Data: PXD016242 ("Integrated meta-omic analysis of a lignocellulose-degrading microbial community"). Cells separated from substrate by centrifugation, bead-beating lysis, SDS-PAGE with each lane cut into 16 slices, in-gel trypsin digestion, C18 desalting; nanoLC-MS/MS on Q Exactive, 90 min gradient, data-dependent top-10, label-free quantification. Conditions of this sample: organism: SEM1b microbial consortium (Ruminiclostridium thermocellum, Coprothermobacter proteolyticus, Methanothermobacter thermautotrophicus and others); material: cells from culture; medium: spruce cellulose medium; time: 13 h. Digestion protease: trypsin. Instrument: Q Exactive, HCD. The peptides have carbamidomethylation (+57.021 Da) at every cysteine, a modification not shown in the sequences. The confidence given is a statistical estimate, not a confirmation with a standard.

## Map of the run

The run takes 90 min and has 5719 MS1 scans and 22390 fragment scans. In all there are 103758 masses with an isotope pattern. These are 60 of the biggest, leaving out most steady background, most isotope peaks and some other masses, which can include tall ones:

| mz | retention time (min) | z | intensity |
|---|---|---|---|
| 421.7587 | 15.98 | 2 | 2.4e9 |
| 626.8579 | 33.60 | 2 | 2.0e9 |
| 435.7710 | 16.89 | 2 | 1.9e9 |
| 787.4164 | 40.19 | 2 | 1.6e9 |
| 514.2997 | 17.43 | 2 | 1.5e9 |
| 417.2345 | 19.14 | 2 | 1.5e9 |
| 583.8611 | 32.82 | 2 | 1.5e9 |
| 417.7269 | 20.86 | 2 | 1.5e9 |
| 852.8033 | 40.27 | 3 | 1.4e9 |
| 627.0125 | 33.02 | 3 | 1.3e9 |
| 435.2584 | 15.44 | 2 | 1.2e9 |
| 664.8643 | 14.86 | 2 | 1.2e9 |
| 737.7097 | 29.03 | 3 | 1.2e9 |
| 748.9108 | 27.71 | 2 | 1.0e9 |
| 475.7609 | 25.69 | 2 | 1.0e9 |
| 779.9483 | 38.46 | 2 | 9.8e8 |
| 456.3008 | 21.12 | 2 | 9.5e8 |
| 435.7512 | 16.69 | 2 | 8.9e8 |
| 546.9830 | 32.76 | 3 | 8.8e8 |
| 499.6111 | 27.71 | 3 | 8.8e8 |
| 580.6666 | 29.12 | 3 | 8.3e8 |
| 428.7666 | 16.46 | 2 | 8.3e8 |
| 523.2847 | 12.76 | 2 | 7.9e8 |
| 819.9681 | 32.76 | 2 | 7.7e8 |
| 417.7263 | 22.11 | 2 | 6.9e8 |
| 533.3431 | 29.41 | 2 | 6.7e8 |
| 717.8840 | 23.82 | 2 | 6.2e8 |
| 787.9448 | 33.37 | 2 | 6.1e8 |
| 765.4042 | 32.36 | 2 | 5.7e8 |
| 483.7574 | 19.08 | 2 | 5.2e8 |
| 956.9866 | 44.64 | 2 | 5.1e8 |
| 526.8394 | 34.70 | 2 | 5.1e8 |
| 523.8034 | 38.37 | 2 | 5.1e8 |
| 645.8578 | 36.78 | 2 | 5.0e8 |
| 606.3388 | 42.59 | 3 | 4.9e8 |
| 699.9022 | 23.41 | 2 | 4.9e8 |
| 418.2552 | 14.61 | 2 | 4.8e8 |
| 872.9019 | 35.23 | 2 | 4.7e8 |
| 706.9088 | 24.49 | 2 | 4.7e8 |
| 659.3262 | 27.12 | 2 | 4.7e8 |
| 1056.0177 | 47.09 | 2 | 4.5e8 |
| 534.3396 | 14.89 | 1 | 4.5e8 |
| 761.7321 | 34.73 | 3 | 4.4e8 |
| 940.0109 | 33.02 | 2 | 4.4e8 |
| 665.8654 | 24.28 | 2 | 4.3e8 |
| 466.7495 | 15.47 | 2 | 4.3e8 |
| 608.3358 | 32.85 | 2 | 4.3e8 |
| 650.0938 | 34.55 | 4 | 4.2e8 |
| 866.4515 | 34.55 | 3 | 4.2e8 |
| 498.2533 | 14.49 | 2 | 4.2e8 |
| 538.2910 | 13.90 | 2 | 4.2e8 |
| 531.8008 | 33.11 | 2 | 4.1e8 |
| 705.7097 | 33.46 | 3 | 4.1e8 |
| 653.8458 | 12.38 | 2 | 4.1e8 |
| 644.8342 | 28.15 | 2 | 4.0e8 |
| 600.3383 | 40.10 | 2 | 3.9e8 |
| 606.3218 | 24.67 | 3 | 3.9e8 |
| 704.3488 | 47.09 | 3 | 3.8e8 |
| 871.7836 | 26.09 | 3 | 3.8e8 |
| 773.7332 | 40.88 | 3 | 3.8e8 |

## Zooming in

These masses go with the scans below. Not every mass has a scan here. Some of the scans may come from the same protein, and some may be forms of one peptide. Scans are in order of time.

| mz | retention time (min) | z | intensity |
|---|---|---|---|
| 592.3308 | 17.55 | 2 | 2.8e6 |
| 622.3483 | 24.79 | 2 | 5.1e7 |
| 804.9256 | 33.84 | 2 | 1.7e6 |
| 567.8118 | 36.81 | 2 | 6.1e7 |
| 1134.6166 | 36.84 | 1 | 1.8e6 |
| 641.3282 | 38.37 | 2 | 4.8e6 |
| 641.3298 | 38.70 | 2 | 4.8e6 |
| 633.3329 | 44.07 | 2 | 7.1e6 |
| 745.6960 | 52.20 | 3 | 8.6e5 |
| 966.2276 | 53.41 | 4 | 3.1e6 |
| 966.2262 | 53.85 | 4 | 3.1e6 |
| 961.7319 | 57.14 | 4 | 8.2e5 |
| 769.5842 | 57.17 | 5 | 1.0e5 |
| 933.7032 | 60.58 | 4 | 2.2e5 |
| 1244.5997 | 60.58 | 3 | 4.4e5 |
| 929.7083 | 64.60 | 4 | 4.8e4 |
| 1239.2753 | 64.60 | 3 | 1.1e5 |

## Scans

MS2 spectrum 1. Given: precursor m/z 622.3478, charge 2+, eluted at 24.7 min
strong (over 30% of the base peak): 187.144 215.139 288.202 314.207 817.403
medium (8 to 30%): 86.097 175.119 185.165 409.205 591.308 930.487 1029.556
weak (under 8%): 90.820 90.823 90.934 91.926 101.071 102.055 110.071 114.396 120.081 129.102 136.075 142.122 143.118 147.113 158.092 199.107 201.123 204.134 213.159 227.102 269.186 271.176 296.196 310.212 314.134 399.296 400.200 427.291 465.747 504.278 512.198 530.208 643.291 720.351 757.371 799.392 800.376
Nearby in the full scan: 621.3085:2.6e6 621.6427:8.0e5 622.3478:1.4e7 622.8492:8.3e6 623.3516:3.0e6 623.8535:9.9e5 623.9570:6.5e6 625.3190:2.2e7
Best candidate: TIVLPESTDLR, 0.70; TIVLPESTDIR, 0.30
Leucine and isoleucine cannot be told apart here.
Source protein: Phosphate acetyltransferase (pta, O52593, Acetivibrio thermocellus)
Ion assignments (first sequence):
  86.10 Imm-L/I
  102.06 Imm-E
  158.09 y1-NH3
  175.12 y1
  185.17 int IV-CO
  187.14 a2
  199.11 int PE-CO
  213.16 int IV
  215.14 b2
  227.10 int PE
  271.18 y2-NH3
  288.20 y2
  296.20 b3-H2O
  310.21 int VLP
  314.13 int PES
  314.21 b3
  399.30 a4
  400.20 y7-H2O²⁺
  409.21 y7²⁺
  427.29 b4
  465.75 y8²⁺
  504.28 y4
  530.21 int PESTD
  591.31 y5
  643.29 int PESTDL
  720.35 y6
  799.39 y7-H2O
  800.38 y7-NH3
  817.40 y7
  930.49 y8
  1029.56 y9

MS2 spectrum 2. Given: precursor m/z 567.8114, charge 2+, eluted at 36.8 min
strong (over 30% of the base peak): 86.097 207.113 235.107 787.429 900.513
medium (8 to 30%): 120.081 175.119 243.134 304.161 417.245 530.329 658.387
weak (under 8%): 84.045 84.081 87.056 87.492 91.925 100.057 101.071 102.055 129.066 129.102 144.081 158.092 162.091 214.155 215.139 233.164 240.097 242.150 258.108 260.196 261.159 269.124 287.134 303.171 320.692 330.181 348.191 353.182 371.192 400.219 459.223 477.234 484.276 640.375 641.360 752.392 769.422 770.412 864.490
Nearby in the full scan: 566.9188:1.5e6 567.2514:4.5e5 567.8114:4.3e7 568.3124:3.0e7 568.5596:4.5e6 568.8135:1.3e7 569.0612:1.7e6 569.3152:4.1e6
Best candidate: SFLEQIIER, 0.99
Source protein: Phosphate acetyltransferase (pta, O52593, Acetivibrio thermocellus)
Ion assignments:
  84.05 Imm-E-H2O
  86.10 Imm-L/I
  101.07 Imm-Q
  102.06 Imm-E
  120.08 Imm-F
  158.09 y1-NH3
  175.12 y1
  207.11 a2
  214.16 int QI-CO
  215.14 int LE-CO
  233.16 int FL-CO
  235.11 b2
  240.10 int EQ-H2O
  242.15 int QI
  243.13 int LE
  258.11 int EQ
  261.16 int FL
  287.13 y2-NH3
  304.16 y2
  320.69 y5-H2O²⁺
  330.18 b3-H2O
  348.19 b3
  353.18 int LEQ-H2O
  371.19 int LEQ
  400.22 y3-NH3
  417.25 y3
  459.22 b4-H2O
  477.23 b4
  484.28 int LEQI
  530.33 y4
  640.38 y5-H2O
  641.36 y5-NH3
  658.39 y5
  769.42 y6-H2O
  787.43 y6
  900.51 y7

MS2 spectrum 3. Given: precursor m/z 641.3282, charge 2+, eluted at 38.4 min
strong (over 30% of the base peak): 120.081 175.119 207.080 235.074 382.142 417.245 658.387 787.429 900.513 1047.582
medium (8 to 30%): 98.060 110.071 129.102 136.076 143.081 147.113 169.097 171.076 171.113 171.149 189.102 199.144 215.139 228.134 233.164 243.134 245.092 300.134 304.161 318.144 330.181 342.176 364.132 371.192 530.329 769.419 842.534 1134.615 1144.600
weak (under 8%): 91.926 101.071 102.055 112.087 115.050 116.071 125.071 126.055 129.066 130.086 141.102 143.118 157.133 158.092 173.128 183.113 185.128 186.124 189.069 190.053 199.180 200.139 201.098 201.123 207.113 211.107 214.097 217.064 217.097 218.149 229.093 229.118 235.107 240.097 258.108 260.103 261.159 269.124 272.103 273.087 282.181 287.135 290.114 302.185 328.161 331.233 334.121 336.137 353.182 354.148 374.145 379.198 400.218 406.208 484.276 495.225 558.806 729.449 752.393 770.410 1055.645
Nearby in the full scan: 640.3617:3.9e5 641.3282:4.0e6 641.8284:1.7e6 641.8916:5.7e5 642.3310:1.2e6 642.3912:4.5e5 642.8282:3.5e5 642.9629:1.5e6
Against scan 2, the neutral mass is about 147.03 Da heavier. The peaks in common include scan 2's y1, y2, y3, y4, y5, y6 and y7. Shifted by that mass: that scan's b2 to 382.14 (b3 here), b3 to 495.23 (b4 here).
Best candidate: M(ox)SFLEQIIER, 0.99
Source protein: Phosphate acetyltransferase (pta, O52593, Acetivibrio thermocellus)
Ion assignments:
  101.07 Imm-Q
  102.06 Imm-E
  112.09 Imm-R-NH3
  120.08 Imm-F
  158.09 y1-NH3
  171.08 b2-CH4SO
  175.12 y1
  207.08 a2
  207.11 int SF-CO
  215.14 int LE-CO
  217.06 b2-H2O
  217.10 int SF-H2O
  233.16 int FL-CO
  235.07 b2
  235.11 int SF
  240.10 int EQ-H2O
  243.13 int LE
  258.11 int EQ
  261.16 int FL
  287.14 y2-NH3
  304.16 y2
  318.14 b3-CH4SO
  353.18 int LEQ-H2O
  354.15 a3
  364.13 b3-H2O
  371.19 int LEQ
  382.14 b3
  400.22 y3-NH3
  417.25 y3
  484.28 int LEQI
  495.23 b4
  530.33 y4
  558.81 y9-H2O²⁺
  658.39 y5
  769.42 y6-H2O
  770.41 y6-NH3
  787.43 y6
  900.51 y7
  1047.58 y8
  1134.62 y9

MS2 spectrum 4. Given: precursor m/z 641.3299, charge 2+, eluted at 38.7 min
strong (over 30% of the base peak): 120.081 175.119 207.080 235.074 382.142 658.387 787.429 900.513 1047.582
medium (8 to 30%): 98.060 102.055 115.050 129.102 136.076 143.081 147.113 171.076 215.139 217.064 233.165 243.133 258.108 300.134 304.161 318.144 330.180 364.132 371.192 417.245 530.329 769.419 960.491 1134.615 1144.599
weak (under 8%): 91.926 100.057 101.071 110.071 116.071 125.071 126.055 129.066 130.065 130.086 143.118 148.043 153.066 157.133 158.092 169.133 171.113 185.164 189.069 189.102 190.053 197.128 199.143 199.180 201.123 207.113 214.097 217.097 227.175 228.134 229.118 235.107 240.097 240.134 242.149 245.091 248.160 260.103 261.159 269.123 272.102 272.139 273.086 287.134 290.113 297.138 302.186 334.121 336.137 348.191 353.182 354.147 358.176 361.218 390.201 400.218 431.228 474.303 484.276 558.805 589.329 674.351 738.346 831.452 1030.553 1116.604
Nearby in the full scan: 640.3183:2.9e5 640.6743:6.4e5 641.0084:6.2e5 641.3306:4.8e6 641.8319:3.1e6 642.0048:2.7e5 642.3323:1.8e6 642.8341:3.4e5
The same precursor as scan 3 and at about the same time. The peaks in common include that scan's y2, y3, y4, y5, y6, y7, y8 and y9.
Best candidate: M(ox)SFLEQIIER, 0.99
Source protein: Phosphate acetyltransferase (pta, O52593, Acetivibrio thermocellus)
Ion assignments:
  101.07 Imm-Q
  102.06 Imm-E
  120.08 Imm-F
  158.09 y1-NH3
  171.08 b2-CH4SO
  175.12 y1
  199.18 int II-CO
  207.08 a2
  207.11 int SF-CO
  215.14 int LE-CO
  217.06 b2-H2O
  217.10 int SF-H2O
  227.18 int II
  233.17 int FL-CO
  235.07 b2
  235.11 int SF
  240.10 int EQ-H2O
  242.15 int QI
  243.13 int LE
  258.11 int EQ
  261.16 int FL
  287.13 y2-NH3
  304.16 y2
  318.14 b3-CH4SO
  330.18 int SFL-H2O
  348.19 int SFL
  353.18 int LEQ-H2O
  354.15 a3
  364.13 b3-H2O
  371.19 int LEQ
  382.14 b3
  390.20 int FLE
  400.22 y3-NH3
  417.25 y3
  431.23 b4-CH4SO
  484.28 int LEQI
  530.33 y4
  558.81 y9-H2O²⁺
  658.39 y5
  769.42 y6-H2O
  787.43 y6
  900.51 y7
  960.49 b8-H2O
  1030.55 y8-NH3
  1047.58 y8
  1116.60 y9-H2O
  1134.62 y9

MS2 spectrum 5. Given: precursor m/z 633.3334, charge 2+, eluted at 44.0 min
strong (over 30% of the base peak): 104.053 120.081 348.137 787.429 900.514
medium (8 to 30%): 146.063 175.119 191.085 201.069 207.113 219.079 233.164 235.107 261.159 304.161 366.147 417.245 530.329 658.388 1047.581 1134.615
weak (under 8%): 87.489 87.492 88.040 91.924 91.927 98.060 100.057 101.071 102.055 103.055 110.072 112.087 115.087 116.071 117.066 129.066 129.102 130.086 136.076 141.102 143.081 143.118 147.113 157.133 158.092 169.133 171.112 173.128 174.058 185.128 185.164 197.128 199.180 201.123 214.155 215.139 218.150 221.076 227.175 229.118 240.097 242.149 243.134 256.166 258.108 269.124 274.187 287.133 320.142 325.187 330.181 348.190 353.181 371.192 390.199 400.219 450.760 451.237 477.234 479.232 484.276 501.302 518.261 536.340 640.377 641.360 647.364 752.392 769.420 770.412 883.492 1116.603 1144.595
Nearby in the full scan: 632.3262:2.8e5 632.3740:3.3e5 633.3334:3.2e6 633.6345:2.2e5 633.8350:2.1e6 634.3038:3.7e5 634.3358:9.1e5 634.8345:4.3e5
Relative to scan 3, the neutral mass is about 15.99 Da lighter. Recurring here: scan 3's y2, y3, y4, y5, y6, y7, y8 and y9. Moved by the same mass: that scan's b2 to 219.08, b3 to 366.15, b4 to 479.23.
Best candidate: MSFLEQIIER, 0.99
Source protein: Phosphate acetyltransferase (pta, O52593, Acetivibrio thermocellus)
Ion assignments:
  101.07 Imm-Q
  102.06 Imm-E
  104.05 Imm-M
  112.09 Imm-R-NH3
  120.08 Imm-F
  158.09 y1-NH3
  175.12 y1
  191.09 a2
  199.18 int II-CO
  201.07 b2-H2O
  207.11 int SF-CO
  214.16 int QI-CO
  215.14 int LE-CO
  219.08 b2
  227.18 int II
  233.16 int FL-CO
  235.11 int SF
  240.10 int EQ-H2O
  242.15 int QI
  243.13 int LE
  258.11 int EQ
  261.16 int FL
  287.13 y2-NH3
  304.16 y2
  330.18 int SFL-H2O
  348.14 b3-H2O
  348.19 int SFL
  353.18 int LEQ-H2O
  366.15 b3
  371.19 int LEQ
  390.20 int FLE
  400.22 y3-NH3
  417.25 y3
  450.76 y7²⁺
  451.24 a4
  477.23 int SFLE
  479.23 b4
  484.28 int LEQI
  518.26 int FLEQ
  530.33 y4
  640.38 y5-H2O
  641.36 y5-NH3
  658.39 y5
  769.42 y6-H2O
  787.43 y6
  883.49 y7-NH3
  900.51 y7
  1047.58 y8
  1116.60 y9-H2O
  1134.62 y9

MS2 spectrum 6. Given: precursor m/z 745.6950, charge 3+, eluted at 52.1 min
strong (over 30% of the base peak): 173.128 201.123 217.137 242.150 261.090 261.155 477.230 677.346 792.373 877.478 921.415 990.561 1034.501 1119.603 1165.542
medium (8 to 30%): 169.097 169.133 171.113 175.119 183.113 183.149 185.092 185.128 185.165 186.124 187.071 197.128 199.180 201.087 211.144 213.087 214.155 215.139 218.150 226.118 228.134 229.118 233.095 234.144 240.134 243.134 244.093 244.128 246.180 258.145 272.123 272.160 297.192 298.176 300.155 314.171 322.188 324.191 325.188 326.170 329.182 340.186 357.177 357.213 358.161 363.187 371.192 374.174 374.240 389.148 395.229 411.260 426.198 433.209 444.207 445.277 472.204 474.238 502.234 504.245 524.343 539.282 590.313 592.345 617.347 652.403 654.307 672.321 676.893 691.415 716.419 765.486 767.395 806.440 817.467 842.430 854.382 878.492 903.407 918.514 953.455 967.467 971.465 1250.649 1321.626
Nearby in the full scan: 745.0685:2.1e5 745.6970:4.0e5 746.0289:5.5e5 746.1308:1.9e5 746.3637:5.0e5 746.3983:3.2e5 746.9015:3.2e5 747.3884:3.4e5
Best candidate: SLAGDIDLEGVMIEDSLNSEK, 0.99
Source protein: Phosphate acetyltransferase (pta, O52593, Acetivibrio thermocellus)
Ion assignments:
  173.13 a2
  183.11 b2-H2O
  201.12 b2
  242.15 int LAG
  244.09 int AGD
  258.15 y2-H2O
  272.16 b3
  300.16 int LEG
  329.18 b4
  357.18 int LAGD
  358.16 int DLE
  363.19 y3
  374.17 int MIE
  426.20 b5-H2O
  444.21 b5
  477.23 y4
  539.28 b6-H2O
  590.31 y5
  654.31 b7-H2O
  672.32 b7
  677.35 y6
  767.40 b8-H2O
  792.37 y7
  903.41 y8-H2O
  921.42 y8
  953.46 b10-H2O
  971.47 b10
  1034.50 y9
  1165.54 y10
  1321.63 y12

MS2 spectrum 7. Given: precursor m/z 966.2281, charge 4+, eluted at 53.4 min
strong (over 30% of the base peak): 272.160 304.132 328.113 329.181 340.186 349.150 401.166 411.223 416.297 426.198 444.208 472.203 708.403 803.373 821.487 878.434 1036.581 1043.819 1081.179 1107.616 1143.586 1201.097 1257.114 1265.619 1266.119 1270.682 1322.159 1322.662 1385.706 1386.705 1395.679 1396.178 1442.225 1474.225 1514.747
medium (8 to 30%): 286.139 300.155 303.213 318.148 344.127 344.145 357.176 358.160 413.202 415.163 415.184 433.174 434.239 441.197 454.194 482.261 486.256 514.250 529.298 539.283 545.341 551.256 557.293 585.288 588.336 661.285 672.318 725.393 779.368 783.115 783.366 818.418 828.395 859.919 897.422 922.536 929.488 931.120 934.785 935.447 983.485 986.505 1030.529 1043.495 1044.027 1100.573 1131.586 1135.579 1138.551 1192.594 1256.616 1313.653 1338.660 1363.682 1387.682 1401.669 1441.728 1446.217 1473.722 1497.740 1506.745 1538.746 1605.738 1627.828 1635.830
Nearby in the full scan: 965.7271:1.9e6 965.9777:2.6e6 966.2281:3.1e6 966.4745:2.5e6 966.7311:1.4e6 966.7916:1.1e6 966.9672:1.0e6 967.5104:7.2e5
Best candidate: SLAGDIDLEGVM(ox)IEDSLNSEKLEDYANTLYELRK with an M+2 precursor, 0.99
Source protein: Phosphate acetyltransferase (pta, O52593, Acetivibrio thermocellus)
Ion assignments:
  272.16 b3
  286.14 int GDI
  300.16 int LEG
  303.21 y2
  304.13 int GVM(ox)
  329.18 b4
  344.15 int DID
  349.15 int YAN
  357.18 int LAGD
  358.16 int DLE
  401.17 int GDID
  415.18 int DLEG
  416.30 y3
  426.20 b5-H2O
  433.17 int EGVM(ox)
  444.21 b5
  486.26 int KLED
  529.30 a6
  539.28 b6-H2O
  545.34 y4
  557.29 b6
  672.32 b7
  708.40 y5
  821.49 y6
  922.54 y7
  986.51 y16²⁺
  1036.58 y8
  1107.62 y9
  1143.59 y19²⁺
  1192.59 y20-NH3²⁺
  1201.10 y20²⁺
  1256.62 y21-H2O²⁺
  1257.11 y21-NH3²⁺
  1265.62 y21²⁺
  1266.12 y21²⁺ 13C
  1270.68 y10
  1313.65 y22-NH3²⁺
  1322.16 y22²⁺
  1322.66 y22²⁺ 13C
  1363.68 y23-CH4SO²⁺
  1385.71 y11
  1386.71 y11 13C
  1395.68 y23²⁺
  1396.18 y23²⁺ 13C
  1441.73 y25-CH4SO²⁺
  1442.23 y25-CH4SO²⁺ 13C
  1473.72 y25²⁺
  1474.23 y25²⁺ 13C
  1514.75 y12
  1627.83 y13

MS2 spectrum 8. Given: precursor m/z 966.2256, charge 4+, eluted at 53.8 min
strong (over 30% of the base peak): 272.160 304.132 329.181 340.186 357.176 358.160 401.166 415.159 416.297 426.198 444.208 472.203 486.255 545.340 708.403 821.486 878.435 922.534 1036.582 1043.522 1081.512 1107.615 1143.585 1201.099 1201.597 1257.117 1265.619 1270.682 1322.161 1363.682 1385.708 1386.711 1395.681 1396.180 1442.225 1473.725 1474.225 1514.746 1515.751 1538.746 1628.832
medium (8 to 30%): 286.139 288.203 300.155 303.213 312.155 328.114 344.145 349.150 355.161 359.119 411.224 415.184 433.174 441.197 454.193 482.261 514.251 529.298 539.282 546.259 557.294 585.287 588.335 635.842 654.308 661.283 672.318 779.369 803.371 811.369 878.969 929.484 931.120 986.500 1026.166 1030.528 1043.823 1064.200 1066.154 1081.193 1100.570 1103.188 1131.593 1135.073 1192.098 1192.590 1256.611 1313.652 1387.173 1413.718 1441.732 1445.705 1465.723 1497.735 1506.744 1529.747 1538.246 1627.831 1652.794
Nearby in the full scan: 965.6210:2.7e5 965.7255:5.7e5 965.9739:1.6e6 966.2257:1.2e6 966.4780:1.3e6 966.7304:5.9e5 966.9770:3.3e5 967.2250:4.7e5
Best candidate: SLAGDIDLEGVM(ox)IEDSLNSEKLEDYANTLYELRK with an M+2 precursor, 0.99
Source protein: Phosphate acetyltransferase (pta, O52593, Acetivibrio thermocellus)
Ion assignments:
  272.16 b3
  286.14 int GDI
  300.16 int LEG
  303.21 y2
  304.13 int GVM(ox)
  329.18 b4
  344.15 int DID
  349.15 int YAN
  357.18 int LAGD
  358.16 int DLE
  401.17 int GDID
  415.18 int DLEG
  416.30 y3
  426.20 b5-H2O
  433.17 int EGVM(ox)
  444.21 b5
  486.26 int KLED
  529.30 a6
  539.28 b6-H2O
  545.34 y4
  557.29 b6
  635.84 y10²⁺
  654.31 b7-H2O
  672.32 b7
  708.40 y5
  821.49 y6
  922.53 y7
  986.50 y16²⁺
  1036.58 y8
  1043.52 y17²⁺
  1107.62 y9
  1135.07 y19-NH3²⁺
  1143.59 y19²⁺
  1192.10 y20-H2O²⁺
  1192.59 y20-NH3²⁺
  1201.10 y20²⁺
  1201.60 y20²⁺ 13C
  1256.61 y21-H2O²⁺
  1257.12 y21-H2O²⁺ 13C
  1265.62 y21²⁺
  1270.68 y10
  1313.65 y22-NH3²⁺
  1322.16 y22²⁺
  1363.68 y23-CH4SO²⁺
  1385.71 y11
  1386.71 y11 13C
  1387.17 y23-NH3²⁺
  1395.68 y23²⁺
  1396.18 y23²⁺ 13C
  1441.73 y25-CH4SO²⁺
  1442.23 y25-CH4SO²⁺ 13C
  1473.73 y25²⁺
  1474.23 y25²⁺ 13C
  1514.75 y12
  1515.75 y12 13C
  1538.25 y26²⁺
  1538.75 y26²⁺ 13C
  1627.83 y13
  1628.83 y13 13C

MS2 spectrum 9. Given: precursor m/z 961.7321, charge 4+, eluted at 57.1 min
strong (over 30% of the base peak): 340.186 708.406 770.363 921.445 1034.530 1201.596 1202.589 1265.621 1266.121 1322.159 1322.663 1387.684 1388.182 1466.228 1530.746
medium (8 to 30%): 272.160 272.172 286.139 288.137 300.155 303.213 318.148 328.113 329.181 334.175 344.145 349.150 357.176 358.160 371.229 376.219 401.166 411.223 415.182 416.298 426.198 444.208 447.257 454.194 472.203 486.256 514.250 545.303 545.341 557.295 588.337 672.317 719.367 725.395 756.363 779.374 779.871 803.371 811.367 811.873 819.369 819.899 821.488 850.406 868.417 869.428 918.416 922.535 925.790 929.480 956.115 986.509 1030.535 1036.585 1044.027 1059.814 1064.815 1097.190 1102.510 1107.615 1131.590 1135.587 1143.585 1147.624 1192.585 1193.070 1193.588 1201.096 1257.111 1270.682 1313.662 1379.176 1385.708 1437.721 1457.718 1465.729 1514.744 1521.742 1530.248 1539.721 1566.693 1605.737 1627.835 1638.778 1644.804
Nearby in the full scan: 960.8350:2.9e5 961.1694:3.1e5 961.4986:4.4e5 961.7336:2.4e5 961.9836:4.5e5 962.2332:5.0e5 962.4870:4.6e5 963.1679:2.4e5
Against scan 6, this peptide measures about 1608.84 Da heavier. Recurring here: that scan's b3, b4, b5 and b7.
Best candidate: SLAGDIDLEGVMIEDSLNSEKLEDYANTLYELRK, 0.99
Source protein: Phosphate acetyltransferase (pta, O52593, Acetivibrio thermocellus)
Ion assignments:
  272.16 b3
  286.14 int GDI
  288.14 int GVM
  300.16 int LEG
  303.21 y2
  329.18 b4
  344.15 int DID
  349.15 int YAN
  357.18 int LAGD
  358.16 int DLE
  371.23 int EKL
  401.17 int GDID
  415.18 int DLEG
  416.30 y3
  426.20 b5-H2O
  444.21 b5
  486.26 int KLED
  545.30 y9-H2O²⁺
  545.34 y4
  557.30 b6
  672.32 b7
  708.41 y5
  821.49 y6
  922.54 y7
  986.51 y16²⁺
  1034.53 y17-H2O²⁺
  1036.59 y8
  1107.62 y9
  1143.59 y19²⁺
  1192.59 y20-NH3²⁺
  1201.10 y20²⁺
  1201.60 y20²⁺ 13C
  1257.11 y21-NH3²⁺
  1265.62 y21²⁺
  1266.12 y21²⁺ 13C
  1270.68 y10
  1322.16 y22²⁺
  1322.66 y22²⁺ 13C
  1379.18 y23-NH3²⁺
  1385.71 y11
  1387.68 y23²⁺
  1388.18 y23²⁺ 13C
  1465.73 y25²⁺
  1466.23 y25²⁺ 13C
  1514.74 y12
  1521.74 y26-NH3²⁺
  1530.25 y26²⁺
  1530.75 y26²⁺ 13C
  1627.84 y13

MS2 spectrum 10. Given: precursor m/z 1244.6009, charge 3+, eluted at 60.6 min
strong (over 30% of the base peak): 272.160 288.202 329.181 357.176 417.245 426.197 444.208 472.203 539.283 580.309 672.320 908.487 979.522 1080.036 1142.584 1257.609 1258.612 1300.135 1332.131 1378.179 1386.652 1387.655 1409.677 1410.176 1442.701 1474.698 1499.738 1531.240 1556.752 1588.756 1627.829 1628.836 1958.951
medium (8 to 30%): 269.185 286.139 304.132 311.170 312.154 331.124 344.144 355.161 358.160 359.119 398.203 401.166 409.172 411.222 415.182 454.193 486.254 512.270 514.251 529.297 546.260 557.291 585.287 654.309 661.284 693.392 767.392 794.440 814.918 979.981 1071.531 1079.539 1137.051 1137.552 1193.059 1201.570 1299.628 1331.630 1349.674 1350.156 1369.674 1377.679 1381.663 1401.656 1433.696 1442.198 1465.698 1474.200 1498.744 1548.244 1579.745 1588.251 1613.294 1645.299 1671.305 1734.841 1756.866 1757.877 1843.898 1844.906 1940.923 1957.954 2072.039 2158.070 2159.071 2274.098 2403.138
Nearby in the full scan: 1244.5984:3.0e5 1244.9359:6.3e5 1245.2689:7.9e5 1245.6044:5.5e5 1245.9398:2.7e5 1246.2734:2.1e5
Compared with scan 9, this peptide measures about 112.12 Da lighter. The peaks in common include scan 9's b3, b4, b5, b6 and b7. Shifted by that mass, divided by the ion's charge: that scan's y23²⁺ to 1331.63 (y22²⁺ here), y25²⁺ to 1409.68 (y24²⁺ here), y26²⁺ to 1474.20 (y25²⁺ here).
Best candidate: SLAGDIDLEGVM(ox)IEDSLNSEKLEDYANTLYELR, 0.99
Source protein: Phosphate acetyltransferase (pta, O52593, Acetivibrio thermocellus)
Ion assignments:
  272.16 b3
  286.14 int GDI
  288.20 y2
  304.13 int GVM(ox)
  311.17 b4-H2O
  329.18 b4
  331.12 int NSE
  344.14 int DID
  357.18 int LAGD
  358.16 int DLE
  401.17 int GDID
  415.18 int DLEG
  417.25 y3
  426.20 b5-H2O
  444.21 b5
  486.25 int KLED
  529.30 a6
  539.28 b6-H2O
  557.29 b6
  580.31 y4
  654.31 b7-H2O
  672.32 b7
  693.39 y5
  767.39 b8-H2O
  794.44 y6
  908.49 y7
  979.52 y8
  1079.54 y18²⁺
  1080.04 y18²⁺ 13C
  1137.05 y19²⁺
  1137.55 y19²⁺ 13C
  1142.58 y9
  1193.06 y20-NH3²⁺
  1201.57 y20²⁺
  1257.61 y10
  1258.61 y10 13C
  1299.63 y22-CH4SO²⁺
  1300.14 y22-CH4SO²⁺ 13C
  1331.63 y22²⁺
  1332.13 y22²⁺ 13C
  1377.68 y24-CH4SO²⁺
  1378.18 y24-CH4SO²⁺ 13C
  1386.65 y11
  1387.66 y11 13C
  1409.68 y24²⁺
  1410.18 y24²⁺ 13C
  1442.20 y25-CH4SO²⁺
  1442.70 y25-CH4SO²⁺ 13C
  1474.20 y25²⁺
  1474.70 y25²⁺ 13C
  1499.74 y12
  1579.75 y27-NH3²⁺
  1588.25 y27²⁺
  1627.83 y13
  1628.84 y13 13C
  1756.87 y14
  1757.88 y14 13C
  1843.90 y15
  1844.91 y15 13C
  1940.92 y16-NH3
  1957.95 y16
  1958.95 y16 13C
  2158.07 y18
  2159.07 y18 13C

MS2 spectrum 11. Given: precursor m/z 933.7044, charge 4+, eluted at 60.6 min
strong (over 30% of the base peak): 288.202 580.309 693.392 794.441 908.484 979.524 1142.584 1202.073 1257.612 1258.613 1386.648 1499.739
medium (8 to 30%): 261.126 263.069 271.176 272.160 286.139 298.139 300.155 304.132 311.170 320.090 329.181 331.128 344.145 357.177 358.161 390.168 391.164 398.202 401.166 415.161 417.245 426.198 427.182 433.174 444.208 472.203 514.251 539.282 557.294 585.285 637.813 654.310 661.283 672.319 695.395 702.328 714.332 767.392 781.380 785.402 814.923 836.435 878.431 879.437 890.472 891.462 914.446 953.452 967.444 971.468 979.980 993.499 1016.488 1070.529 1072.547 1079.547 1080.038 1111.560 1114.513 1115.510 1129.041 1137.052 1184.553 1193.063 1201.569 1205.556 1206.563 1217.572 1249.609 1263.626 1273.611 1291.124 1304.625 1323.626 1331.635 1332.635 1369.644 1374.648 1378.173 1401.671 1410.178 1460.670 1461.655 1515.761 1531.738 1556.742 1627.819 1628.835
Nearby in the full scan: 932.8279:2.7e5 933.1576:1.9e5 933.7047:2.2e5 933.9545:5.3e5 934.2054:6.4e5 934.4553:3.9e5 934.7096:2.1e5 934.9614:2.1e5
Same neutral mass as scan 10, in a different charge state and at about the same time. The peaks in common include that scan's y10, y11, y12, y13, y18²⁺, y19²⁺, y20²⁺ and y22²⁺.
Best candidate: SLAGDIDLEGVM(ox)IEDSLNSEKLEDYANTLYELR, 0.99
Source protein: Phosphate acetyltransferase (pta, O52593, Acetivibrio thermocellus)
Ion assignments:
  261.13 int M(ox)I
  271.18 y2-NH3
  272.16 b3
  286.14 int GDI
  288.20 y2
  300.16 int LEG
  304.13 int GVM(ox)
  311.17 b4-H2O
  329.18 b4
  331.13 int NSE
  344.15 int DID
  357.18 int LAGD
  358.16 int DLE
  390.17 int M(ox)IE
  401.17 int GDID
  417.25 y3
  426.20 b5-H2O
  433.17 int EGVM(ox)
  444.21 b5
  539.28 b6-H2O
  557.29 b6
  580.31 y4
  654.31 b7-H2O
  672.32 b7
  693.39 y5
  767.39 b8-H2O
  785.40 b8
  794.44 y6
  890.47 y7-H2O
  891.46 y7-NH3
  908.48 y7
  914.45 b9
  953.45 b10-H2O
  971.47 b10
  979.52 y8
  1070.53 b11
  1079.55 y18²⁺
  1137.05 y19²⁺
  1142.58 y9
  1193.06 y20-NH3²⁺
  1201.57 y20²⁺
  1202.07 y20²⁺ 13C
  1217.57 b12
  1249.61 y21-NH3²⁺
  1257.61 y10
  1331.64 y22²⁺
  1386.65 y11
  1460.67 b27-H2O²⁺
  1499.74 y12
  1627.82 y13
  1628.84 y13 13C

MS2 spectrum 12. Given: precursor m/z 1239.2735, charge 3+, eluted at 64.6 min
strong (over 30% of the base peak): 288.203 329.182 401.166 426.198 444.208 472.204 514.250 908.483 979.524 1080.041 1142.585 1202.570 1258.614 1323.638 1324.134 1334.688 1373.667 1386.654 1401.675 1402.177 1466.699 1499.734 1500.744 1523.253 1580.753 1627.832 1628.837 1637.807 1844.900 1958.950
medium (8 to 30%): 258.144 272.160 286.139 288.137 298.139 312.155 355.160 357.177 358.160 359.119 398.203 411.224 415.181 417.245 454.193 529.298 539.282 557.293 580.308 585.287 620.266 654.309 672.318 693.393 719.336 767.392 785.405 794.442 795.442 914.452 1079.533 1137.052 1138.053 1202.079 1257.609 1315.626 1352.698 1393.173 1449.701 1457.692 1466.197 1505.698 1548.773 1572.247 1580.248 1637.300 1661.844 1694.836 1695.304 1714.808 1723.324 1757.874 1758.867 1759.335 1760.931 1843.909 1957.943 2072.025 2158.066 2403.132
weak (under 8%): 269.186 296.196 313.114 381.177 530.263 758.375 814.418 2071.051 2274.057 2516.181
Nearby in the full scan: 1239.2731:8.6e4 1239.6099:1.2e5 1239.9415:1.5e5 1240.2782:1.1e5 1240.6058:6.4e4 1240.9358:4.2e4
Compared with scan 10, this peptide measures about 15.98 Da lighter. The peaks in common include that scan's y11, y12, y13, y15, y16, y18, y18²⁺ and y19²⁺. Moved by the same mass, divided by the ion's charge: that scan's y22²⁺ to 1323.64, y24²⁺ to 1401.68, y25²⁺ to 1466.20, y27²⁺ to 1580.25.
Best candidate: SLAGDIDLEGVMIEDSLNSEKLEDYANTLYELR, 0.99
Source protein: Phosphate acetyltransferase (pta, O52593, Acetivibrio thermocellus)
Ion assignments:
  272.16 b3
  286.14 int GDI
  288.14 int GVM
  288.20 y2
  329.18 b4
  357.18 int LAGD
  358.16 int DLE
  401.17 int GDID
  415.18 int DLEG
  417.25 y3
  426.20 b5-H2O
  444.21 b5
  529.30 a6
  539.28 b6-H2O
  557.29 b6
  580.31 y4
  654.31 b7-H2O
  672.32 b7
  693.39 y5
  767.39 b8-H2O
  785.41 b8
  794.44 y6
  814.42 y13²⁺
  908.48 y7
  914.45 b9
  979.52 y8
  1079.53 y18²⁺
  1137.05 y19²⁺
  1142.59 y9
  1257.61 y10
  1323.64 y22²⁺
  1386.65 y11
  1393.17 y24-NH3²⁺
  1401.68 y24²⁺
  1402.18 y24²⁺ 13C
  1457.69 y25-NH3²⁺
  1466.20 y25²⁺
  1466.70 y25²⁺ 13C
  1499.73 y12
  1500.74 y12 13C
  1580.25 y27²⁺
  1627.83 y13
  1628.84 y13 13C
  1714.81 b31²⁺
  1843.91 y15
  1844.90 y15 13C
  1957.94 y16
  1958.95 y16 13C
  2071.05 y17
  2158.07 y18

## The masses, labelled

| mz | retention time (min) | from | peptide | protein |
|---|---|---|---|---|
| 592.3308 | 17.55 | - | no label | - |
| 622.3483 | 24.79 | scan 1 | TIVLPESTDLR (I or L uncertain) | pta |
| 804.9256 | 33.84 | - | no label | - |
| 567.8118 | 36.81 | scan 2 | SFLEQIIER | pta |
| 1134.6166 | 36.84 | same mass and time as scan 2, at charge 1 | SFLEQIIER | pta |
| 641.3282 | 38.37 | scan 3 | M(ox)SFLEQIIER | pta |
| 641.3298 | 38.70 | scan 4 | M(ox)SFLEQIIER | pta |
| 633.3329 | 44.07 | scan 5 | MSFLEQIIER | pta |
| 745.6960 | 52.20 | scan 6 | SLAGDIDLEGVMIEDSLNSEK | pta |
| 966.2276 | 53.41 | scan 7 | SLAGDIDLEGVM(ox)IEDSLNSEKLEDYANTLYELRK with an M+2 precursor | pta |
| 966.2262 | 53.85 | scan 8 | SLAGDIDLEGVM(ox)IEDSLNSEKLEDYANTLYELRK with an M+2 precursor | pta |
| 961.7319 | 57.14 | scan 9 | SLAGDIDLEGVMIEDSLNSEKLEDYANTLYELRK | pta |
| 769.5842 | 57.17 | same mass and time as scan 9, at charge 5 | SLAGDIDLEGVMIEDSLNSEKLEDYANTLYELRK | pta |
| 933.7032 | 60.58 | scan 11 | SLAGDIDLEGVM(ox)IEDSLNSEKLEDYANTLYELR | pta |
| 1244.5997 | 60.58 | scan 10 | SLAGDIDLEGVM(ox)IEDSLNSEKLEDYANTLYELR | pta |
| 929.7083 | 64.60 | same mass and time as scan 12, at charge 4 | SLAGDIDLEGVMIEDSLNSEKLEDYANTLYELR | pta |
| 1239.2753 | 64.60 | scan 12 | SLAGDIDLEGVMIEDSLNSEKLEDYANTLYELR | pta |

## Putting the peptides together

- Scans 1, 2, 3, 4, 5, 6, 7, 8, 9, 10, 11 and 12: 6 peptides of Phosphate acetyltransferase (pta, O52593, Acetivibrio thermocellus). These scans cover residues 1-10, 17-27 and 54-87 of its 332 residues.